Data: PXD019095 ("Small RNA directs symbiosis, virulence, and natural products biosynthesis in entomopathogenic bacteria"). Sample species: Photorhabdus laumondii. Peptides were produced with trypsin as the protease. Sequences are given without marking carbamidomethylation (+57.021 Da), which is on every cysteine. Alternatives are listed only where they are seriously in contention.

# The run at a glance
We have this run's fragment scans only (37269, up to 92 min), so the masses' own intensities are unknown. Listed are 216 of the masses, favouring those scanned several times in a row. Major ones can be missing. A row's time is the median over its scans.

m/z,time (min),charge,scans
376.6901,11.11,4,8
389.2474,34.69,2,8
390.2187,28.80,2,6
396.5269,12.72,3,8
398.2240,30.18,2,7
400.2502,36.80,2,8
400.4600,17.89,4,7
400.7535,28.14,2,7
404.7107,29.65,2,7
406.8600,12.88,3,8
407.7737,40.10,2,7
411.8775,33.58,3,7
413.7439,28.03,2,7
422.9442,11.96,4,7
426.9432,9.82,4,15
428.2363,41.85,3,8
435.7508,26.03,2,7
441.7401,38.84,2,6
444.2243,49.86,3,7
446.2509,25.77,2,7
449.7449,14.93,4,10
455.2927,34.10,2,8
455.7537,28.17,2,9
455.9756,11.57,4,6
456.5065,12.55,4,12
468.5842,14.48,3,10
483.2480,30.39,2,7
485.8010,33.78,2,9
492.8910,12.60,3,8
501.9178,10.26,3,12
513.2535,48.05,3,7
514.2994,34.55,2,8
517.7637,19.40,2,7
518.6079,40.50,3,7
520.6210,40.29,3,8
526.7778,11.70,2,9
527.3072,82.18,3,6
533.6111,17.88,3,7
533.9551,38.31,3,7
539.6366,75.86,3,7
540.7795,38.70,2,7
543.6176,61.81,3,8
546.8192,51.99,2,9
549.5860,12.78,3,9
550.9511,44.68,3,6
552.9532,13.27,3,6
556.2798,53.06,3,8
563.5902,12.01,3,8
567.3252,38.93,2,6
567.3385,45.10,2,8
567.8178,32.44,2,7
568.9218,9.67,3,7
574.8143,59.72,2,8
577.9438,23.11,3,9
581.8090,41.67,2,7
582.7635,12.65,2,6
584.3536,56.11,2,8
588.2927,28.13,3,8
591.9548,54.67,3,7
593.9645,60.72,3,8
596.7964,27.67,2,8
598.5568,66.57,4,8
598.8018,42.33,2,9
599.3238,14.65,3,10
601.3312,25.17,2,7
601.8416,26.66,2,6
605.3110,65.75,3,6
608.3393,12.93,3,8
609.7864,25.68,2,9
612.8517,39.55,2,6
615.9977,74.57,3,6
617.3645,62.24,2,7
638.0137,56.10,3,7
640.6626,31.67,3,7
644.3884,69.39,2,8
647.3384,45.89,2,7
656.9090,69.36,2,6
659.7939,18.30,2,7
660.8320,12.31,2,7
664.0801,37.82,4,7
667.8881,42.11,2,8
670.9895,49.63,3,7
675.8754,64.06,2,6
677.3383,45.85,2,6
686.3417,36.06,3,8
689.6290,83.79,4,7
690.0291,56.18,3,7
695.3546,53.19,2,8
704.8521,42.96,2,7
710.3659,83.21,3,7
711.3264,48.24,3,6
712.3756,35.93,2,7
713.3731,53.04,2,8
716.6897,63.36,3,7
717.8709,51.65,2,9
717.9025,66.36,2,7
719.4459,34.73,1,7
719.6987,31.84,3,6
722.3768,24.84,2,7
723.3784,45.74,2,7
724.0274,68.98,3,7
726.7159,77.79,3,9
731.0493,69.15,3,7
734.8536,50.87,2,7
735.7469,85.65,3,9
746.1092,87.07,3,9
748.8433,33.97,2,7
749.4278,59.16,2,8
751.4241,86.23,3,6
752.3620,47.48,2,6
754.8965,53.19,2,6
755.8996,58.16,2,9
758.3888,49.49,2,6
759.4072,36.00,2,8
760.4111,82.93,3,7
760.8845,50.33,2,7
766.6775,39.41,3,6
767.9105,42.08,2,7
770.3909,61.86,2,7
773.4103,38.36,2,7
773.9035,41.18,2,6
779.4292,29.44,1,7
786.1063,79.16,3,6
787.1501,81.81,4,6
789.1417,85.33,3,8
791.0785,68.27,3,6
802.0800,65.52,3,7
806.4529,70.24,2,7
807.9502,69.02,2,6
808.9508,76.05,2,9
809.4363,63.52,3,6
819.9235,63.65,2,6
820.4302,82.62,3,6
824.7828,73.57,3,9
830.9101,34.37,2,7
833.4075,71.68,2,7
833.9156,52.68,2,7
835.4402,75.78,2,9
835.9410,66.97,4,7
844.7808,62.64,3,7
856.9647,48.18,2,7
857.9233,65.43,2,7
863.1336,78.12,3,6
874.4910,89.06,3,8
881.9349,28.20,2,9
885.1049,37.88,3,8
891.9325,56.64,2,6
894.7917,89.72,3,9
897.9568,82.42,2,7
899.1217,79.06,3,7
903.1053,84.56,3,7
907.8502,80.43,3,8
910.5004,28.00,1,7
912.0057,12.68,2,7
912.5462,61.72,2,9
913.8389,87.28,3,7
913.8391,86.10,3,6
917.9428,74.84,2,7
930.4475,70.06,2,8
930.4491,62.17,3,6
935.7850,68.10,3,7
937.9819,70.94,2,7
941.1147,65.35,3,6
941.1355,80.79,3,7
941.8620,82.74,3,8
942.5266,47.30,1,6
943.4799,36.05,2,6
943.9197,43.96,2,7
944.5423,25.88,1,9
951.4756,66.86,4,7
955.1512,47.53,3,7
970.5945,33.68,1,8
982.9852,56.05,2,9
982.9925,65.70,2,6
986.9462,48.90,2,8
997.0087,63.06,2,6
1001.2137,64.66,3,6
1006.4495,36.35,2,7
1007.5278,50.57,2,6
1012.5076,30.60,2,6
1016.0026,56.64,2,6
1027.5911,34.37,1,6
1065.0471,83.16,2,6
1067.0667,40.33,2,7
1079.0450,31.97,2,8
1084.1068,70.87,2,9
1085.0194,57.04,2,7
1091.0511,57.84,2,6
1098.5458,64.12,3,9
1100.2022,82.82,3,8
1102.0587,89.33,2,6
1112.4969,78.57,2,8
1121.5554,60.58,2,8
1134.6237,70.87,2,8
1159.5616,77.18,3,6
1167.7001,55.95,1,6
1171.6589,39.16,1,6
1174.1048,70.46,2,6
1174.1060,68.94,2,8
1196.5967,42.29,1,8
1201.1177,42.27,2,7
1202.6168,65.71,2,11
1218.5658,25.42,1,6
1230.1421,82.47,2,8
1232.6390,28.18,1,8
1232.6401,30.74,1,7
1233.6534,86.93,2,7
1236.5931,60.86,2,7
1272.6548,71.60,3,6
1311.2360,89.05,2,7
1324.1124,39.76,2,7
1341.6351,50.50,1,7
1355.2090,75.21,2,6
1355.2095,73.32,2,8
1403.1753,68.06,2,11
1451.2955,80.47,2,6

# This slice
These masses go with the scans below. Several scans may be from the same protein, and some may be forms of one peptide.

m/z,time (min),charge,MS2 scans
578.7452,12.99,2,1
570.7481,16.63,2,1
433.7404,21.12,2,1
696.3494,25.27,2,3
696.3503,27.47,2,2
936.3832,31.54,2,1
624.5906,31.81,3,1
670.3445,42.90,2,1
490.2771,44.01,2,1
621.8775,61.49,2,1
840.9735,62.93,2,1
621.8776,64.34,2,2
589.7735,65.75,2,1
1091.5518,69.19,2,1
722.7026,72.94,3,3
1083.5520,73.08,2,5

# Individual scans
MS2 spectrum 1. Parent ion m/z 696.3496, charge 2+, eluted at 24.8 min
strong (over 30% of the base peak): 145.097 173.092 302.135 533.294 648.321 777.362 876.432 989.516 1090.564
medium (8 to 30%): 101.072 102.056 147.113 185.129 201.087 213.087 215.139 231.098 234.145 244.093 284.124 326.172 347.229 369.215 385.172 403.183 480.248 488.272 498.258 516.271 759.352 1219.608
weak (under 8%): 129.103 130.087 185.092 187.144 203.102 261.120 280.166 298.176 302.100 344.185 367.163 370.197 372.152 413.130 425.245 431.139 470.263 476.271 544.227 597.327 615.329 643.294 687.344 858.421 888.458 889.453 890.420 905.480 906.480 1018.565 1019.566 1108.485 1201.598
Candidates, best first:
1. TAETLVEDGEISK (high)
What each peak is:
- Imm-E, 102.056
- y1-H2O, 129.103
- y1-NH3, 130.087
- a2, 145.097
- y1, 147.113
- b2, 173.092
- int TL-CO, 187.144
- int AE, 201.087
- int ET-CO, 203.102
- int ET-H2O, 213.087
- int TL, 215.139
- int ET, 231.098
- y2, 234.145
- b3-H2O, 284.124
- int EDG, 302.100
- b3, 302.135
- int ETL-H2O, 326.172
- int ETL, 344.185
- y3, 347.229
- b4-H2O, 385.172
- b4, 403.183
- int EDGE, 431.139
- y4, 476.271
- a5, 488.272
- b5-H2O, 498.258
- b5, 516.271
- y5, 533.294
- b6-H2O, 597.327
- b6, 615.329
- y6, 648.321
- precursor-H2O++, 687.344
- y7-H2O, 759.352
- y7, 777.362
- y8-H2O, 858.421
- y8, 876.432
- y9, 989.516
- y10, 1090.564
- y11-H2O, 1201.598
- y11, 1219.608

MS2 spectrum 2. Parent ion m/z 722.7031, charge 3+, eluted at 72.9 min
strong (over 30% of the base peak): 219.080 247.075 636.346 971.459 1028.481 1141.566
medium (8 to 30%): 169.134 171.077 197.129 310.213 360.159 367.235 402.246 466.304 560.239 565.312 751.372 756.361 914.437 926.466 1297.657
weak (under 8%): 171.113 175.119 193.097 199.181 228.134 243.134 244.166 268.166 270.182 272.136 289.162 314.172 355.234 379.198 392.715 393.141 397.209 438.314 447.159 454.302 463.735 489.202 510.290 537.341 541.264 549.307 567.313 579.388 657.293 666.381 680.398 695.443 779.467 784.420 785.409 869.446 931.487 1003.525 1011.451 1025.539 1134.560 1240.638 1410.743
Candidates, best first:
1. DMIEAPVIGVIGGYDAYINR (high)
What each peak is:
- int PV-CO, 169.134
- int IG, 171.113
- y1, 175.119
- int PV, 197.129
- a2, 219.080
- int IN, 228.134
- int IE, 243.134
- b2, 247.075
- int APV, 268.166
- int VIG, 270.182
- y2-NH3, 272.136
- y2, 289.162
- int PVI, 310.213
- int IEA, 314.172
- b3, 360.159
- int PVIG, 367.235
- int GGYD, 393.141
- int EAPV, 397.209
- y3, 402.246
- int PVIGV, 466.304
- b4, 489.202
- b5, 560.239
- y4, 565.312
- int PVIGVI, 579.388
- y5, 636.346
- b6, 657.293
- y6, 751.372
- b7, 756.361
- b8, 869.446
- y7, 914.437
- b9, 926.466
- y8, 971.459
- y9-NH3, 1011.451
- b10, 1025.539
- y9, 1028.481
- y10, 1141.566
- y11, 1240.638
- y12, 1297.657
- y13, 1410.743

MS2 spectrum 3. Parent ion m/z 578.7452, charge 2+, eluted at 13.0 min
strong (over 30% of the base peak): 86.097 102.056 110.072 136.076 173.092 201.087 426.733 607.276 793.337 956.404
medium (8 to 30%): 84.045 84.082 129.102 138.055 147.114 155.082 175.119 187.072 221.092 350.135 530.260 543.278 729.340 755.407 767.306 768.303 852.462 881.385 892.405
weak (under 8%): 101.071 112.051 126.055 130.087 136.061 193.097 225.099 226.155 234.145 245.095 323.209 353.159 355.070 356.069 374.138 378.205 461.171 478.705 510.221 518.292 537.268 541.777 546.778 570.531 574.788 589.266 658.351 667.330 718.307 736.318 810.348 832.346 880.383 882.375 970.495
Candidates, best first:
1. AEYGEPM[Oxidation]ESK (high)
What each peak is:
- Imm-E-H2O, 84.045
- Imm-K-NH3, 84.082
- Imm-E, 102.056
- y1-H2O, 129.102
- y1-NH3, 130.087
- Imm-Y, 136.076
- y1, 147.114
- a2, 173.092
- int GE, 187.072
- int YG-CO, 193.097
- b2, 201.087
- int YG, 221.092
- y2, 234.145
- int PM[Oxidation], 245.095
- int EYG, 350.135
- int EPM[Oxidation], 374.138
- int PM[Oxidation]ES, 461.171
- y8++, 478.705
- y4, 510.221
- y5-CH4SO, 543.278
- y5-H2O, 589.266
- y5, 607.276
- y6-H2O, 718.307
- y7-CH4SO, 729.340
- y6, 736.318
- y7, 793.337
- y8-CH4SO, 892.405
- y8, 956.404

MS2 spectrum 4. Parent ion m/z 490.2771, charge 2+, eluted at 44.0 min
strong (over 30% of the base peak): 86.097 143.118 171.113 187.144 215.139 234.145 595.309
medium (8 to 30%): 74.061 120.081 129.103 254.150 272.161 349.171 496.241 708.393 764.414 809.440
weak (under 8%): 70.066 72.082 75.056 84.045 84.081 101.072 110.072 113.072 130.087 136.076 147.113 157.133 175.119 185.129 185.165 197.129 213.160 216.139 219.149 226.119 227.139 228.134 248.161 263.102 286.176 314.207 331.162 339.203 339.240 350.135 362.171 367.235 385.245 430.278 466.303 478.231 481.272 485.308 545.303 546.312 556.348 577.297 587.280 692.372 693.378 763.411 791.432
Candidates, best first:
1. GITLVFDSK (high)
What each peak is:
- Imm-V, 72.082
- Imm-T, 74.061
- Imm-K-NH3, 84.081
- Imm-L/I, 86.097
- Imm-F, 120.081
- y1-H2O, 129.103
- y1-NH3, 130.087
- a2, 143.118
- y1, 147.113
- b2, 171.113
- int LV-CO, 185.165
- int LV, 213.160
- y2-H2O, 216.139
- y2, 234.145
- b3-H2O, 254.150
- int FD, 263.102
- b3, 272.161
- int TLV, 314.207
- y3-H2O, 331.162
- y3, 349.171
- int FDS, 350.135
- int VFD, 362.171
- b4-H2O, 367.235
- b4, 385.245
- b5-H2O, 466.303
- y4-H2O, 478.231
- precursor-H2O++, 481.272
- y4, 496.241
- y5-H2O, 577.297
- y5, 595.309
- y6, 708.393
- y7-H2O, 791.432
- y7, 809.440
Further peaks fit a co-eluting peptide: TLAFDLAAR [z=2] - y1 175.119, b2 215.139, b3 286.176, y4 430.278, y5 545.303, y6 692.372, y7 763.411

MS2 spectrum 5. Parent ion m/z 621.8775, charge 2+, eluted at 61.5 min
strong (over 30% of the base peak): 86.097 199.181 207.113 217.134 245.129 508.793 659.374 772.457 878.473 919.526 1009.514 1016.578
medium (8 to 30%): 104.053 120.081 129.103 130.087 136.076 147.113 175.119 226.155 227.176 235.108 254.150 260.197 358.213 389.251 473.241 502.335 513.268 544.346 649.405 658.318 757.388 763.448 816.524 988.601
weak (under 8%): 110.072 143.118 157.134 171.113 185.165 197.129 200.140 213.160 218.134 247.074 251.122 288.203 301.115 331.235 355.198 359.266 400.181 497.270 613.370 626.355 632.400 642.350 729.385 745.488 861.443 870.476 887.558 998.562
Candidates, best first:
1. LIPFLDGQVIK (high)
What each peak is:
- Imm-L/I, 86.097
- Imm-F, 120.081
- y1-H2O, 129.103
- y1-NH3, 130.087
- y1, 147.113
- int VI-CO, 185.165
- a2, 199.181
- int VI, 213.160
- int PF-CO, 217.134
- int PF-CO M+1, 218.134
- b2, 227.176
- int PF, 245.129
- y2, 260.197
- int DGQ, 301.115
- int IPF, 358.213
- y3, 359.266
- int DGQV, 400.181
- int PFLD, 473.241
- y9++, 508.793
- y5, 544.346
- precursor-NH3++, 613.370
- y6-NH3, 642.350
- int PFLDGQ, 658.318
- y6, 659.374
- y7, 772.457
- y8, 919.526
- y9-H2O, 998.562
- y9, 1016.578
Further peaks fit a co-eluting peptide: SFMDNFITIR [z=2] - y1 175.119, b2 235.108, y2 288.203, y3 389.251, y4 502.335, y5 649.405, y6 763.448, y7 878.473, y8 1009.514

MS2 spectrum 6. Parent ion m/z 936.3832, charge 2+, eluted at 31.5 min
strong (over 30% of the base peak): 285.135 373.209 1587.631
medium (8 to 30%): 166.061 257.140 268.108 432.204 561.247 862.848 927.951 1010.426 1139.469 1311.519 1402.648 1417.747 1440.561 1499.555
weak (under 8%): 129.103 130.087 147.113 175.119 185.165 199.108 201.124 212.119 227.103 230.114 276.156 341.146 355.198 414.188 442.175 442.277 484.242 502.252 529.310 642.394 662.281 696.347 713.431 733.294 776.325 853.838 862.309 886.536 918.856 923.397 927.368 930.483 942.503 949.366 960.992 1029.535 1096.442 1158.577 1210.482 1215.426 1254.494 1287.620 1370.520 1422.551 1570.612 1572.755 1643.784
Candidates, best first:
1. FHFEGDESFNCEPEK (high)
What each peak is:
- y1-H2O, 129.103
- y1-NH3, 130.087
- y1, 147.113
- int EP-CO, 199.108
- int EP, 227.103
- a2, 257.140
- y2, 276.156
- b2, 285.135
- y3-H2O, 355.198
- y3, 373.209
- b3, 432.204
- y4-H2O, 484.242
- y4, 502.252
- b4, 561.247
- y5, 662.281
- b6, 733.294
- y6, 776.325
- y14-H2O++, 853.838
- y14++, 862.848
- y7, 923.397
- precursor-H2O++, 927.368
- b8, 949.366
- y8, 1010.426
- b9, 1096.442
- y9, 1139.469
- b10, 1210.482
- y10, 1254.494
- y11, 1311.519
- b11, 1370.520
- y12-H2O, 1422.551
- y12, 1440.561
- b12, 1499.555
- y13-NH3, 1570.612
- y13, 1587.631
Further peaks fit a co-eluting peptide: QTAGLDEESNDALSPAVR [z=2] - y1 175.119, b2 230.114, y4 442.277, y5 529.310, y6 642.394, y7 713.431, y9 942.503, y10 1029.535, y11 1158.577, y12 1287.620, y13 1402.648, y15 1572.755, y16 1643.784

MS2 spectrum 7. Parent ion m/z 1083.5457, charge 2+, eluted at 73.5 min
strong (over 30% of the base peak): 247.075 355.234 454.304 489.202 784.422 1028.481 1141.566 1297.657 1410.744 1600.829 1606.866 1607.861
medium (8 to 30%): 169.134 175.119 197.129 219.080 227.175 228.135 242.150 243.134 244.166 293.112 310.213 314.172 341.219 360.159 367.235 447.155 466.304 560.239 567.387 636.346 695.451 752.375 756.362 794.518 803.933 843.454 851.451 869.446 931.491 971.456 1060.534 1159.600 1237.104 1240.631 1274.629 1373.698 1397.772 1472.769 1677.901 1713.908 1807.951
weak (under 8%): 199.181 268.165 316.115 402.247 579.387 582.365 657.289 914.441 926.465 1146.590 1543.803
Same neutral mass as scan 2, in a different charge state. Shared peaks include that scan's y5, y7, y8, y9, y10, y11, y12 and y13.
Candidates, best first:
1. DMIEAPVIGVIGGYDAYINR (high)
What each peak is:
- int PV-CO, 169.134
- y1, 175.119
- int PV, 197.129
- a2, 219.080
- int IN, 228.135
- int IE, 243.134
- b2, 247.075
- int APV, 268.165
- int PVI, 310.213
- int IEA, 314.172
- b3, 360.159
- int PVIG, 367.235
- y3, 402.247
- int PVIGV, 466.304
- b4, 489.202
- b5, 560.239
- int PVIGVI, 579.387
- y5, 636.346
- b6, 657.289
- b7, 756.362
- y15++, 803.933
- b8, 869.446
- y7, 914.441
- b9, 926.465
- y8, 971.456
- y9, 1028.481
- y10, 1141.566
- y11, 1240.631
- y12, 1297.657
- y13, 1410.744
- y15, 1606.866
- y15 M+1, 1607.861
- y16, 1677.901

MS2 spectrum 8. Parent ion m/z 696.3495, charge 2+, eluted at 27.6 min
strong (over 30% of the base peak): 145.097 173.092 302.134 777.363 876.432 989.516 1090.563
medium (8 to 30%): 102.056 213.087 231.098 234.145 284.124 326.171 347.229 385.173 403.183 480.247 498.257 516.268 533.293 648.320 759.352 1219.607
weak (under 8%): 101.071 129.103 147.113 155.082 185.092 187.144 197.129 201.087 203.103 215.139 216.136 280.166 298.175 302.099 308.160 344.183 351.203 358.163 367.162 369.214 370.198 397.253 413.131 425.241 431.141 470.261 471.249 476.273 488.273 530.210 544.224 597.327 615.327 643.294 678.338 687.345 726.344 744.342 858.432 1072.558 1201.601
Same precursor as scan 1, but 3 min later. Recurring here: that scan's y4, y5, y6, y7, y8, y9, y10 and y11.
Candidates, best first:
1. TAETLVEDGEISK (high)
What each peak is:
- Imm-E, 102.056
- y1-H2O, 129.103
- a2, 145.097
- y1, 147.113
- b2-H2O, 155.082
- b2, 173.092
- int TL-CO, 187.144
- int TL-H2O, 197.129
- int AE, 201.087
- int ET-CO, 203.103
- int ET-H2O, 213.087
- int TL, 215.139
- y2-H2O, 216.136
- int ET, 231.098
- y2, 234.145
- b3-H2O, 284.124
- int EDG, 302.099
- b3, 302.134
- int ETL-H2O, 326.171
- int ETL, 344.183
- y3, 347.229
- b4-H2O, 385.173
- b4, 403.183
- int EDGE, 431.141
- y4, 476.273
- a5, 488.273
- b5-H2O, 498.257
- b5, 516.268
- y5, 533.293
- b6-H2O, 597.327
- y6, 648.320
- precursor-H2O++, 687.345
- y7-H2O, 759.352
- y7, 777.363
- y8, 876.432
- y9, 989.516
- y10-H2O, 1072.558
- y10, 1090.563
- y11-H2O, 1201.601
- y11, 1219.607

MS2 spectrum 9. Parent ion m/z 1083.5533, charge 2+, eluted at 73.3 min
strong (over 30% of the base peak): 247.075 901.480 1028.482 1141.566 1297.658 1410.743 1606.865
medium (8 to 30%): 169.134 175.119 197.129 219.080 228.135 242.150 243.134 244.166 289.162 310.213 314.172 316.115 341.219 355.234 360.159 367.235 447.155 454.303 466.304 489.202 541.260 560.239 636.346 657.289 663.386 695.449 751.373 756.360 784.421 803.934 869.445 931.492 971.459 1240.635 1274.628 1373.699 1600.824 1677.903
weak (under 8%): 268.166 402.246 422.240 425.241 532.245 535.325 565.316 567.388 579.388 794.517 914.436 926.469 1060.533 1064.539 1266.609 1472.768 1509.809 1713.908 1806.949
Same neutral mass as scan 2, in a different charge state and at about the same time. Shared peaks include that scan's y6, y7, y8, y9, y10, y11, y12 and y13.
Candidates, best first:
1. DMIEAPVIGVIGGYDAYINR (high)
What each peak is:
- int PV-CO, 169.134
- y1, 175.119
- int PV, 197.129
- a2, 219.080
- int IN, 228.135
- int IE, 243.134
- b2, 247.075
- int APV, 268.166
- y2, 289.162
- int PVI, 310.213
- int IEA, 314.172
- b3, 360.159
- int PVIG, 367.235
- y3, 402.246
- int PVIGV, 466.304
- b4, 489.202
- a5, 532.245
- b5, 560.239
- y4, 565.316
- int PVIGVI, 579.388
- y5, 636.346
- b6, 657.289
- y6, 751.373
- b7, 756.360
- y15++, 803.934
- b8, 869.445
- y7, 914.436
- b9, 926.469
- y8, 971.459
- y9, 1028.482
- y10, 1141.566
- y11, 1240.635
- y12, 1297.658
- y13, 1410.743
- y14, 1509.809
- y15, 1606.865
- y16, 1677.903
- y17, 1806.949

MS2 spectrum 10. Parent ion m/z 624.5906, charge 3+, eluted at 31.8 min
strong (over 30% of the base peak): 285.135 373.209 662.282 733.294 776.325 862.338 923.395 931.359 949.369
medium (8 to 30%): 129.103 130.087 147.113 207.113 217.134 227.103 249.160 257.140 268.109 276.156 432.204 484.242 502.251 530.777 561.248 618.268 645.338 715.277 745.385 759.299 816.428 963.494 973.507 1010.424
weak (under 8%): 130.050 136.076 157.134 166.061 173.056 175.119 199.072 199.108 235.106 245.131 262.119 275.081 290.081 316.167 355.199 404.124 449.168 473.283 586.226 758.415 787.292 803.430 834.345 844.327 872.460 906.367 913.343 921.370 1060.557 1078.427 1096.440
Same neutral mass as scan 6, in a different charge state and at about the same time. Shared peaks include that scan's y1, y2, y3, y4, y5, y6, y7 and y8.
Candidates, best first:
1. FHFEGDESFNCEPEK (high)
What each peak is:
- y1-H2O, 129.103
- y1-NH3, 130.087
- y1, 147.113
- int GD, 173.056
- int EP-CO, 199.108
- int SF-CO, 207.113
- int EP, 227.103
- int SF, 235.106
- a2, 257.140
- int FN, 262.119
- int NC, 275.081
- y2, 276.156
- b2, 285.135
- int CE, 290.081
- y3-H2O, 355.199
- y3, 373.209
- int NCE, 404.124
- b3, 432.204
- int FEGD, 449.168
- y4-H2O, 484.242
- y4, 502.251
- b4, 561.248
- b5, 618.268
- y5, 662.282
- b6, 733.294
- y6-NH3, 759.299
- y6, 776.325
- a7, 834.345
- b7-H2O, 844.327
- b7, 862.338
- y7-NH3, 906.367
- a8, 921.370
- y7, 923.395
- b8-H2O, 931.359
- b8, 949.369
- y8, 1010.424
- b9-H2O, 1078.427
- b9, 1096.440
Further peaks fit a co-eluting peptide: LYTNLGDAAVGR [z=2] - y1 175.119, y5 473.283, y7 645.338, y8 758.415, y9 872.460, y10 973.507

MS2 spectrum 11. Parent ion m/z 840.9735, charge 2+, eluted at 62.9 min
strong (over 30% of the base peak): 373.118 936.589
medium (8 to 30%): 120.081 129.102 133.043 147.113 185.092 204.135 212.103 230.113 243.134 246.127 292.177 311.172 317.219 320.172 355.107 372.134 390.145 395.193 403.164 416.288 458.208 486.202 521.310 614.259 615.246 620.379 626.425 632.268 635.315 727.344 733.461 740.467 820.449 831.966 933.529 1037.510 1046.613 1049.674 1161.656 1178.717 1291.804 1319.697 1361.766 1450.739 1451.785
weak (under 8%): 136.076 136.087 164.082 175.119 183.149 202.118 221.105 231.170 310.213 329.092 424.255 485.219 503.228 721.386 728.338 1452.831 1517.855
Candidates, best first:
1. QTCIELPVNPIVLGK (high)
What each peak is:
- y1-H2O, 129.102
- Imm-C(cam), 133.043
- y1, 147.113
- a2, 202.118
- y2, 204.135
- b2-H2O, 212.103
- b2, 230.113
- int IE, 243.134
- int LPV, 310.213
- int PVN, 311.172
- y3, 317.219
- b3-H2O, 372.134
- b3-NH3, 373.118
- b3, 390.145
- int CIE, 403.164
- y4, 416.288
- int LPVN, 424.255
- b4-H2O, 485.219
- b4-NH3, 486.202
- b4, 503.228
- int PVNPI, 521.310
- b5-H2O, 614.259
- b5-NH3, 615.246
- int PVNPIV, 620.379
- y6, 626.425
- b5, 632.268
- b6-H2O, 727.344
- b6-H2O M+1, 728.338
- y7, 740.467
- precursor-H2O++, 831.966
- y9, 936.589
- b9-H2O, 1037.510
- y10, 1049.674
- y11, 1178.717
- y12, 1291.804

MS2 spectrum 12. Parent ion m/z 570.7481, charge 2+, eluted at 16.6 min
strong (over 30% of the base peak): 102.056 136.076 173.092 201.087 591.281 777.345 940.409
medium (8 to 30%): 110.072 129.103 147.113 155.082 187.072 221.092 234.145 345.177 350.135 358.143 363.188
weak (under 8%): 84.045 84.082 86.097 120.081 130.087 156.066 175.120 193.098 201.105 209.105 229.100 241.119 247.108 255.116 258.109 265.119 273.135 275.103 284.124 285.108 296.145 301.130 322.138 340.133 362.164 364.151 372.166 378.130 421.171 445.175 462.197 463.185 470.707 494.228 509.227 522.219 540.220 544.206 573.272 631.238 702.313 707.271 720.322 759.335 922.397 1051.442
Against scan 3, the neutral mass is about 15.99 Da lighter. The peaks in common include scan 3's b2, y1 and y2. Moved by the same mass: that scan's y4 to 494.228, y5 to 591.281, y6 to 720.322, y7 to 777.345, y8 to 940.409.
Candidates, best first:
1. AEYGEPMESK (high)
What each peak is:
- Imm-E-H2O, 84.045
- Imm-K-NH3, 84.082
- Imm-E, 102.056
- y1-H2O, 129.103
- y1-NH3, 130.087
- Imm-Y, 136.076
- y1, 147.113
- a2, 173.092
- int GE, 187.072
- int YG-CO, 193.098
- b2, 201.087
- int PM-CO, 201.105
- int YG, 221.092
- int PM, 229.100
- y2, 234.145
- int GEP, 284.124
- y5++, 296.145
- int EPM-H2O, 340.133
- y3-H2O, 345.177
- int EYG, 350.135
- int EPM, 358.143
- y3, 363.188
- b3, 364.151
- b4, 421.171
- int PMES, 445.175
- y8-NH3++, 462.197
- y8++, 470.707
- y4, 494.228
- y5-H2O, 573.272
- y5, 591.281
- y6-H2O, 702.313
- y6, 720.322
- y7-H2O, 759.335
- y7, 777.345
- y8-H2O, 922.397
- y8, 940.409
- y9-H2O, 1051.442

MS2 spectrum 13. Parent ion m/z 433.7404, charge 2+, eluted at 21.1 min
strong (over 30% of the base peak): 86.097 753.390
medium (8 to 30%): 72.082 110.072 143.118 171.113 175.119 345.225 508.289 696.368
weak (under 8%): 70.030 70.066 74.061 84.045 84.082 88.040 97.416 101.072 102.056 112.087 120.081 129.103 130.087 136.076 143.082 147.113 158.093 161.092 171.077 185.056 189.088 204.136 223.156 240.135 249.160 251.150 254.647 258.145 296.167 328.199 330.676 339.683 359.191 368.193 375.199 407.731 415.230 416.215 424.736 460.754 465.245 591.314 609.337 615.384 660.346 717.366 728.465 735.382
Candidates, best first:
1. LGSTYGIR (high)
What each peak is:
- Imm-T, 74.061
- Imm-L/I, 86.097
- Imm-R-NH3, 112.087
- Imm-Y, 136.076
- a2, 143.118
- y1-NH3, 158.093
- int ST-CO, 161.092
- int ST-H2O, 171.077
- b2, 171.113
- y1, 175.119
- int ST, 189.088
- b3-H2O, 240.135
- y4++, 254.647
- b3, 258.145
- y5-H2O++, 296.167
- y3-NH3, 328.199
- y6-H2O++, 339.683
- y3, 345.225
- b4, 359.191
- y7-H2O++, 368.193
- precursor-H2O++, 424.736
- y4, 508.289
- y5, 609.337
- y6, 696.368
- y7-H2O, 735.382
- y7, 753.390

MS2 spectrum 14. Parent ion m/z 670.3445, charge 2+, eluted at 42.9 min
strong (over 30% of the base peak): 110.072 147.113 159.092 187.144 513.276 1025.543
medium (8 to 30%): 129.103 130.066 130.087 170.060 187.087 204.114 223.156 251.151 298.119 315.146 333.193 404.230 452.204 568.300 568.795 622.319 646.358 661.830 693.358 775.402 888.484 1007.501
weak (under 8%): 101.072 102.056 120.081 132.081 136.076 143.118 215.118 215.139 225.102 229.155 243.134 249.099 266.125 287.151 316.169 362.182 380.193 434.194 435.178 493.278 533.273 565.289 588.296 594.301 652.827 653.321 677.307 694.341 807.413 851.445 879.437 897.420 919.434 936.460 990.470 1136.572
Candidates, best first:
1. WQHIELEAWK (high)
What each peak is:
- Imm-Q, 101.072
- Imm-E, 102.056
- Imm-H, 110.072
- y1-H2O, 129.103
- y1-NH3, 130.087
- y1, 147.113
- Imm-W, 159.092
- int IE-CO, 215.139
- int HI-CO, 223.156
- int IE, 243.134
- int HI, 251.151
- int QH, 266.125
- a2, 287.151
- b2-NH3, 298.119
- b2, 315.146
- y2-NH3, 316.169
- y2, 333.193
- int HIE-H2O, 362.182
- int HIE, 380.193
- y3, 404.230
- b3-H2O, 434.194
- b3-NH3, 435.178
- b3, 452.204
- int HIEL, 493.278
- y8++, 513.276
- y4, 533.273
- b4, 565.289
- y9-H2O++, 568.300
- y9-NH3++, 568.795
- y5, 646.358
- precursor-NH3++, 661.830
- b5-NH3, 677.307
- y6, 775.402
- b6, 807.413
- y7, 888.484
- b7-NH3, 919.434
- b7, 936.460
- b8-NH3, 990.470
- b8, 1007.501
- y8, 1025.543
- y9-NH3, 1136.572

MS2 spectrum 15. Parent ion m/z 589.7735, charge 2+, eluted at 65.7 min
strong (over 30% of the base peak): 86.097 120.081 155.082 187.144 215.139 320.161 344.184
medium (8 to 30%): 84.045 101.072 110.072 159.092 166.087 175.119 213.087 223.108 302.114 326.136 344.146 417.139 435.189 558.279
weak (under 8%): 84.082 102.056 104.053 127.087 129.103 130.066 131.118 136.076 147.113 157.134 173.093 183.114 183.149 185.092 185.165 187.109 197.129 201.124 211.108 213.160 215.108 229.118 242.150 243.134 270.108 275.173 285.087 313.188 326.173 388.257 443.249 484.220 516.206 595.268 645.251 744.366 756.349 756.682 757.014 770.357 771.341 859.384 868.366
Candidates, best first:
1. TIEVDWDPGF (high)
What each peak is:
- Imm-E-H2O, 84.045
- Imm-L/I, 86.097
- Imm-E, 102.056
- Imm-F, 120.081
- int PG-CO, 127.087
- int PG, 155.082
- Imm-W, 159.092
- y1, 166.087
- int DP-CO, 185.092
- int VD-CO, 187.109
- a2, 187.144
- b2-H2O, 197.129
- int EV-CO, 201.124
- int EV-H2O, 211.108
- int DP, 213.087
- int VD, 215.108
- b2, 215.139
- y2, 223.108
- int EV, 229.118
- int IE, 243.134
- int DPG, 270.108
- int DW, 302.114
- y3, 320.161
- int EVD-H2O, 326.136
- b3-H2O, 326.173
- int EVD, 344.146
- b3, 344.184
- int DWD, 417.139
- y4, 435.189
- b4, 443.249
- int VDWD, 516.206
- b5, 558.279
- b7, 859.384

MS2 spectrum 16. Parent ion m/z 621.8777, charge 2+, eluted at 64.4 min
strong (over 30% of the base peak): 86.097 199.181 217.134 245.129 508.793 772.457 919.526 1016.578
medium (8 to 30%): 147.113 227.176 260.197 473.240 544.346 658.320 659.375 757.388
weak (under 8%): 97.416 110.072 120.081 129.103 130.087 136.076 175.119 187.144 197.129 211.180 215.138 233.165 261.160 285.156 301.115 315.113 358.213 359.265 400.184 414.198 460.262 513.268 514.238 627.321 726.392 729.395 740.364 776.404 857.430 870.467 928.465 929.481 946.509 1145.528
The same precursor as scan 5, but 3 min later. Recurring here: that scan's y2, y3, y5, y6, y7, y8, y9 and y9++.
Candidates, best first:
1. LIPFLDGQVIK (high)
What each peak is:
- Imm-L/I, 86.097
- Imm-F, 120.081
- y1-H2O, 129.103
- y1-NH3, 130.087
- y1, 147.113
- a2, 199.181
- int PF-CO, 217.134
- b2, 227.176
- int FL-CO, 233.165
- int PF, 245.129
- y2, 260.197
- int FL, 261.160
- int GQV, 285.156
- int DGQ, 301.115
- int IPF, 358.213
- y3, 359.265
- int DGQV, 400.184
- int LDGQ, 414.198
- y8++, 460.262
- int PFLD, 473.240
- y9++, 508.793
- y5, 544.346
- int PFLDGQ, 658.320
- y6, 659.375
- y7, 772.457
- y8, 919.526
- y9, 1016.578

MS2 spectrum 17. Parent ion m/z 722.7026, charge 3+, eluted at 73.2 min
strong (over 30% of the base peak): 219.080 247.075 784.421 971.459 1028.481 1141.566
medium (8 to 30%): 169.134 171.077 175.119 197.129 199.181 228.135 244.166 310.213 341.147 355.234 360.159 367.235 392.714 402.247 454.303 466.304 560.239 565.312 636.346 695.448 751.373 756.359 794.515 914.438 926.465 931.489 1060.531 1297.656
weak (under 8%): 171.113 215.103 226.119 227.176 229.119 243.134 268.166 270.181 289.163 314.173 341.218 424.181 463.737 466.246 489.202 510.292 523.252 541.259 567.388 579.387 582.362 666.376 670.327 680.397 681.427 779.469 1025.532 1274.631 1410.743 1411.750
The same precursor as scan 2 and at about the same time. Shared peaks include scan 2's y5, y6, y7, y8, y9, y10, y12 and y13.
Candidates, best first:
1. DMIEAPVIGVIGGYDAYINR (high)
What each peak is:
- int PV-CO, 169.134
- int IG, 171.113
- y1, 175.119
- int PV, 197.129
- a2, 219.080
- int IN, 228.135
- int IE, 243.134
- b2, 247.075
- int APV, 268.166
- int VIG, 270.181
- y2, 289.163
- int PVI, 310.213
- int IEA, 314.173
- b3, 360.159
- int PVIG, 367.235
- y3, 402.247
- int PVIGV, 466.304
- b4, 489.202
- b5, 560.239
- y4, 565.312
- int PVIGVI, 579.387
- y5, 636.346
- y6, 751.373
- b7, 756.359
- y7, 914.438
- b9, 926.465
- y8, 971.459
- b10, 1025.532
- y9, 1028.481
- y10, 1141.566
- y12, 1297.656
- y13, 1410.743
- y13 M+1, 1411.750

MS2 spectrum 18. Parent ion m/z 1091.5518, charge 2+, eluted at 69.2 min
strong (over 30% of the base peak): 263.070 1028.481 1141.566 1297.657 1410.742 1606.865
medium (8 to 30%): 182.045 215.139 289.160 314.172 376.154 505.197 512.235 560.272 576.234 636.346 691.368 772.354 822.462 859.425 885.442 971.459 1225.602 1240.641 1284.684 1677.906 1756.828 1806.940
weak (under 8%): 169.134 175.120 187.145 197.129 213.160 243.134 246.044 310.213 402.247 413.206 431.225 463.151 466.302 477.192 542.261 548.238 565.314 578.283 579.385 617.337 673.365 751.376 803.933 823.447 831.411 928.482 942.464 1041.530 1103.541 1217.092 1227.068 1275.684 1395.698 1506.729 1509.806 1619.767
Against scan 9, this peptide measures about 16.00 Da heavier. Recurring here: that scan's y11, y12, y13, y14, y15, y15++, y16 and y17. Shifted by that mass: that scan's b2 to 263.070, b3 to 376.154, b4 to 505.197, b5 to 576.234, b7 to 772.354.
Candidates, best first:
1. DM[Oxidation]IEAPVIGVIGGYDAYINR (high)
What each peak is:
- int PV-CO, 169.134
- y1, 175.120
- int PV, 197.129
- int VI, 213.160
- int IE-CO, 215.139
- int IE, 243.134
- b2, 263.070
- y2, 289.160
- int PVI, 310.213
- int IEA, 314.172
- b3, 376.154
- y3, 402.247
- int PVIGV, 466.302
- b4, 505.197
- b5-CH4SO, 512.235
- a5, 548.238
- y4, 565.314
- b5, 576.234
- int PVIGVI, 579.385
- y5, 636.346
- y6, 751.376
- b7, 772.354
- y15++, 803.933
- b8, 885.442
- b9, 942.464
- y8, 971.459
- y9, 1028.481
- b10, 1041.530
- y10, 1141.566
- y11, 1240.641
- y12, 1297.657
- y13, 1410.742
- y14, 1509.806
- y15, 1606.865
- y16, 1677.906
- y17, 1806.940

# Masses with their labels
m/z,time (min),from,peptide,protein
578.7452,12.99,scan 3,AEYGEPM[Oxidation]ESK,Immunity protein (A0A6L9JND4)
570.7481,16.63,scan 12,AEYGEPMESK,Immunity protein (A0A6L9JND4)
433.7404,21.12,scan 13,LGSTYGIR,rimM
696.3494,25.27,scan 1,TAETLVEDGEISK,Immunity protein (A0A6L9JND4)
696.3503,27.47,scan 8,TAETLVEDGEISK,Immunity protein (A0A6L9JND4)
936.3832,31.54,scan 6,FHFEGDESFNCEPEK,Immunity protein (A0A6L9JND4)
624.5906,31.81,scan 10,FHFEGDESFNCEPEK,Immunity protein (A0A6L9JND4)
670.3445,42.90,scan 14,WQHIELEAWK,rimM
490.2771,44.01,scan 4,GITLVFDSK,Immunity protein (A0A6L9JND4)
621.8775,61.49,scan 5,LIPFLDGQVIK,rimM
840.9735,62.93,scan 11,QTCIELPVNPIVLGK,rimM
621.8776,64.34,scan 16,LIPFLDGQVIK,rimM
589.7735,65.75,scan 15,TIEVDWDPGF,rimM
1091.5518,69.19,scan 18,DM[Oxidation]IEAPVIGVIGGYDAYINR,Immunity protein (A0A6L9JND4)
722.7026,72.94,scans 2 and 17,DMIEAPVIGVIGGYDAYINR,Immunity protein (A0A6L9JND4)
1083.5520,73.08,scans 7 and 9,DMIEAPVIGVIGGYDAYINR,Immunity protein (A0A6L9JND4)

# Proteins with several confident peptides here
- Scans 1, 2, 3, 4, 6, 7, 8, 9, 10, 12, 17 and 18: 5 peptides of Immunity protein (GPY51_16165, A0A6L9JND4). These scans cover residues 14-26, 31-54 and 94-123 of its 150 residues.
- Scans 5, 11, 13, 14, 15 and 16: 5 peptides of Ribosome maturation factor RimM (rimM, Q7N799). These scans cover residues 7-29, 58-67, 158-168 and 176-185 of its 185 residues.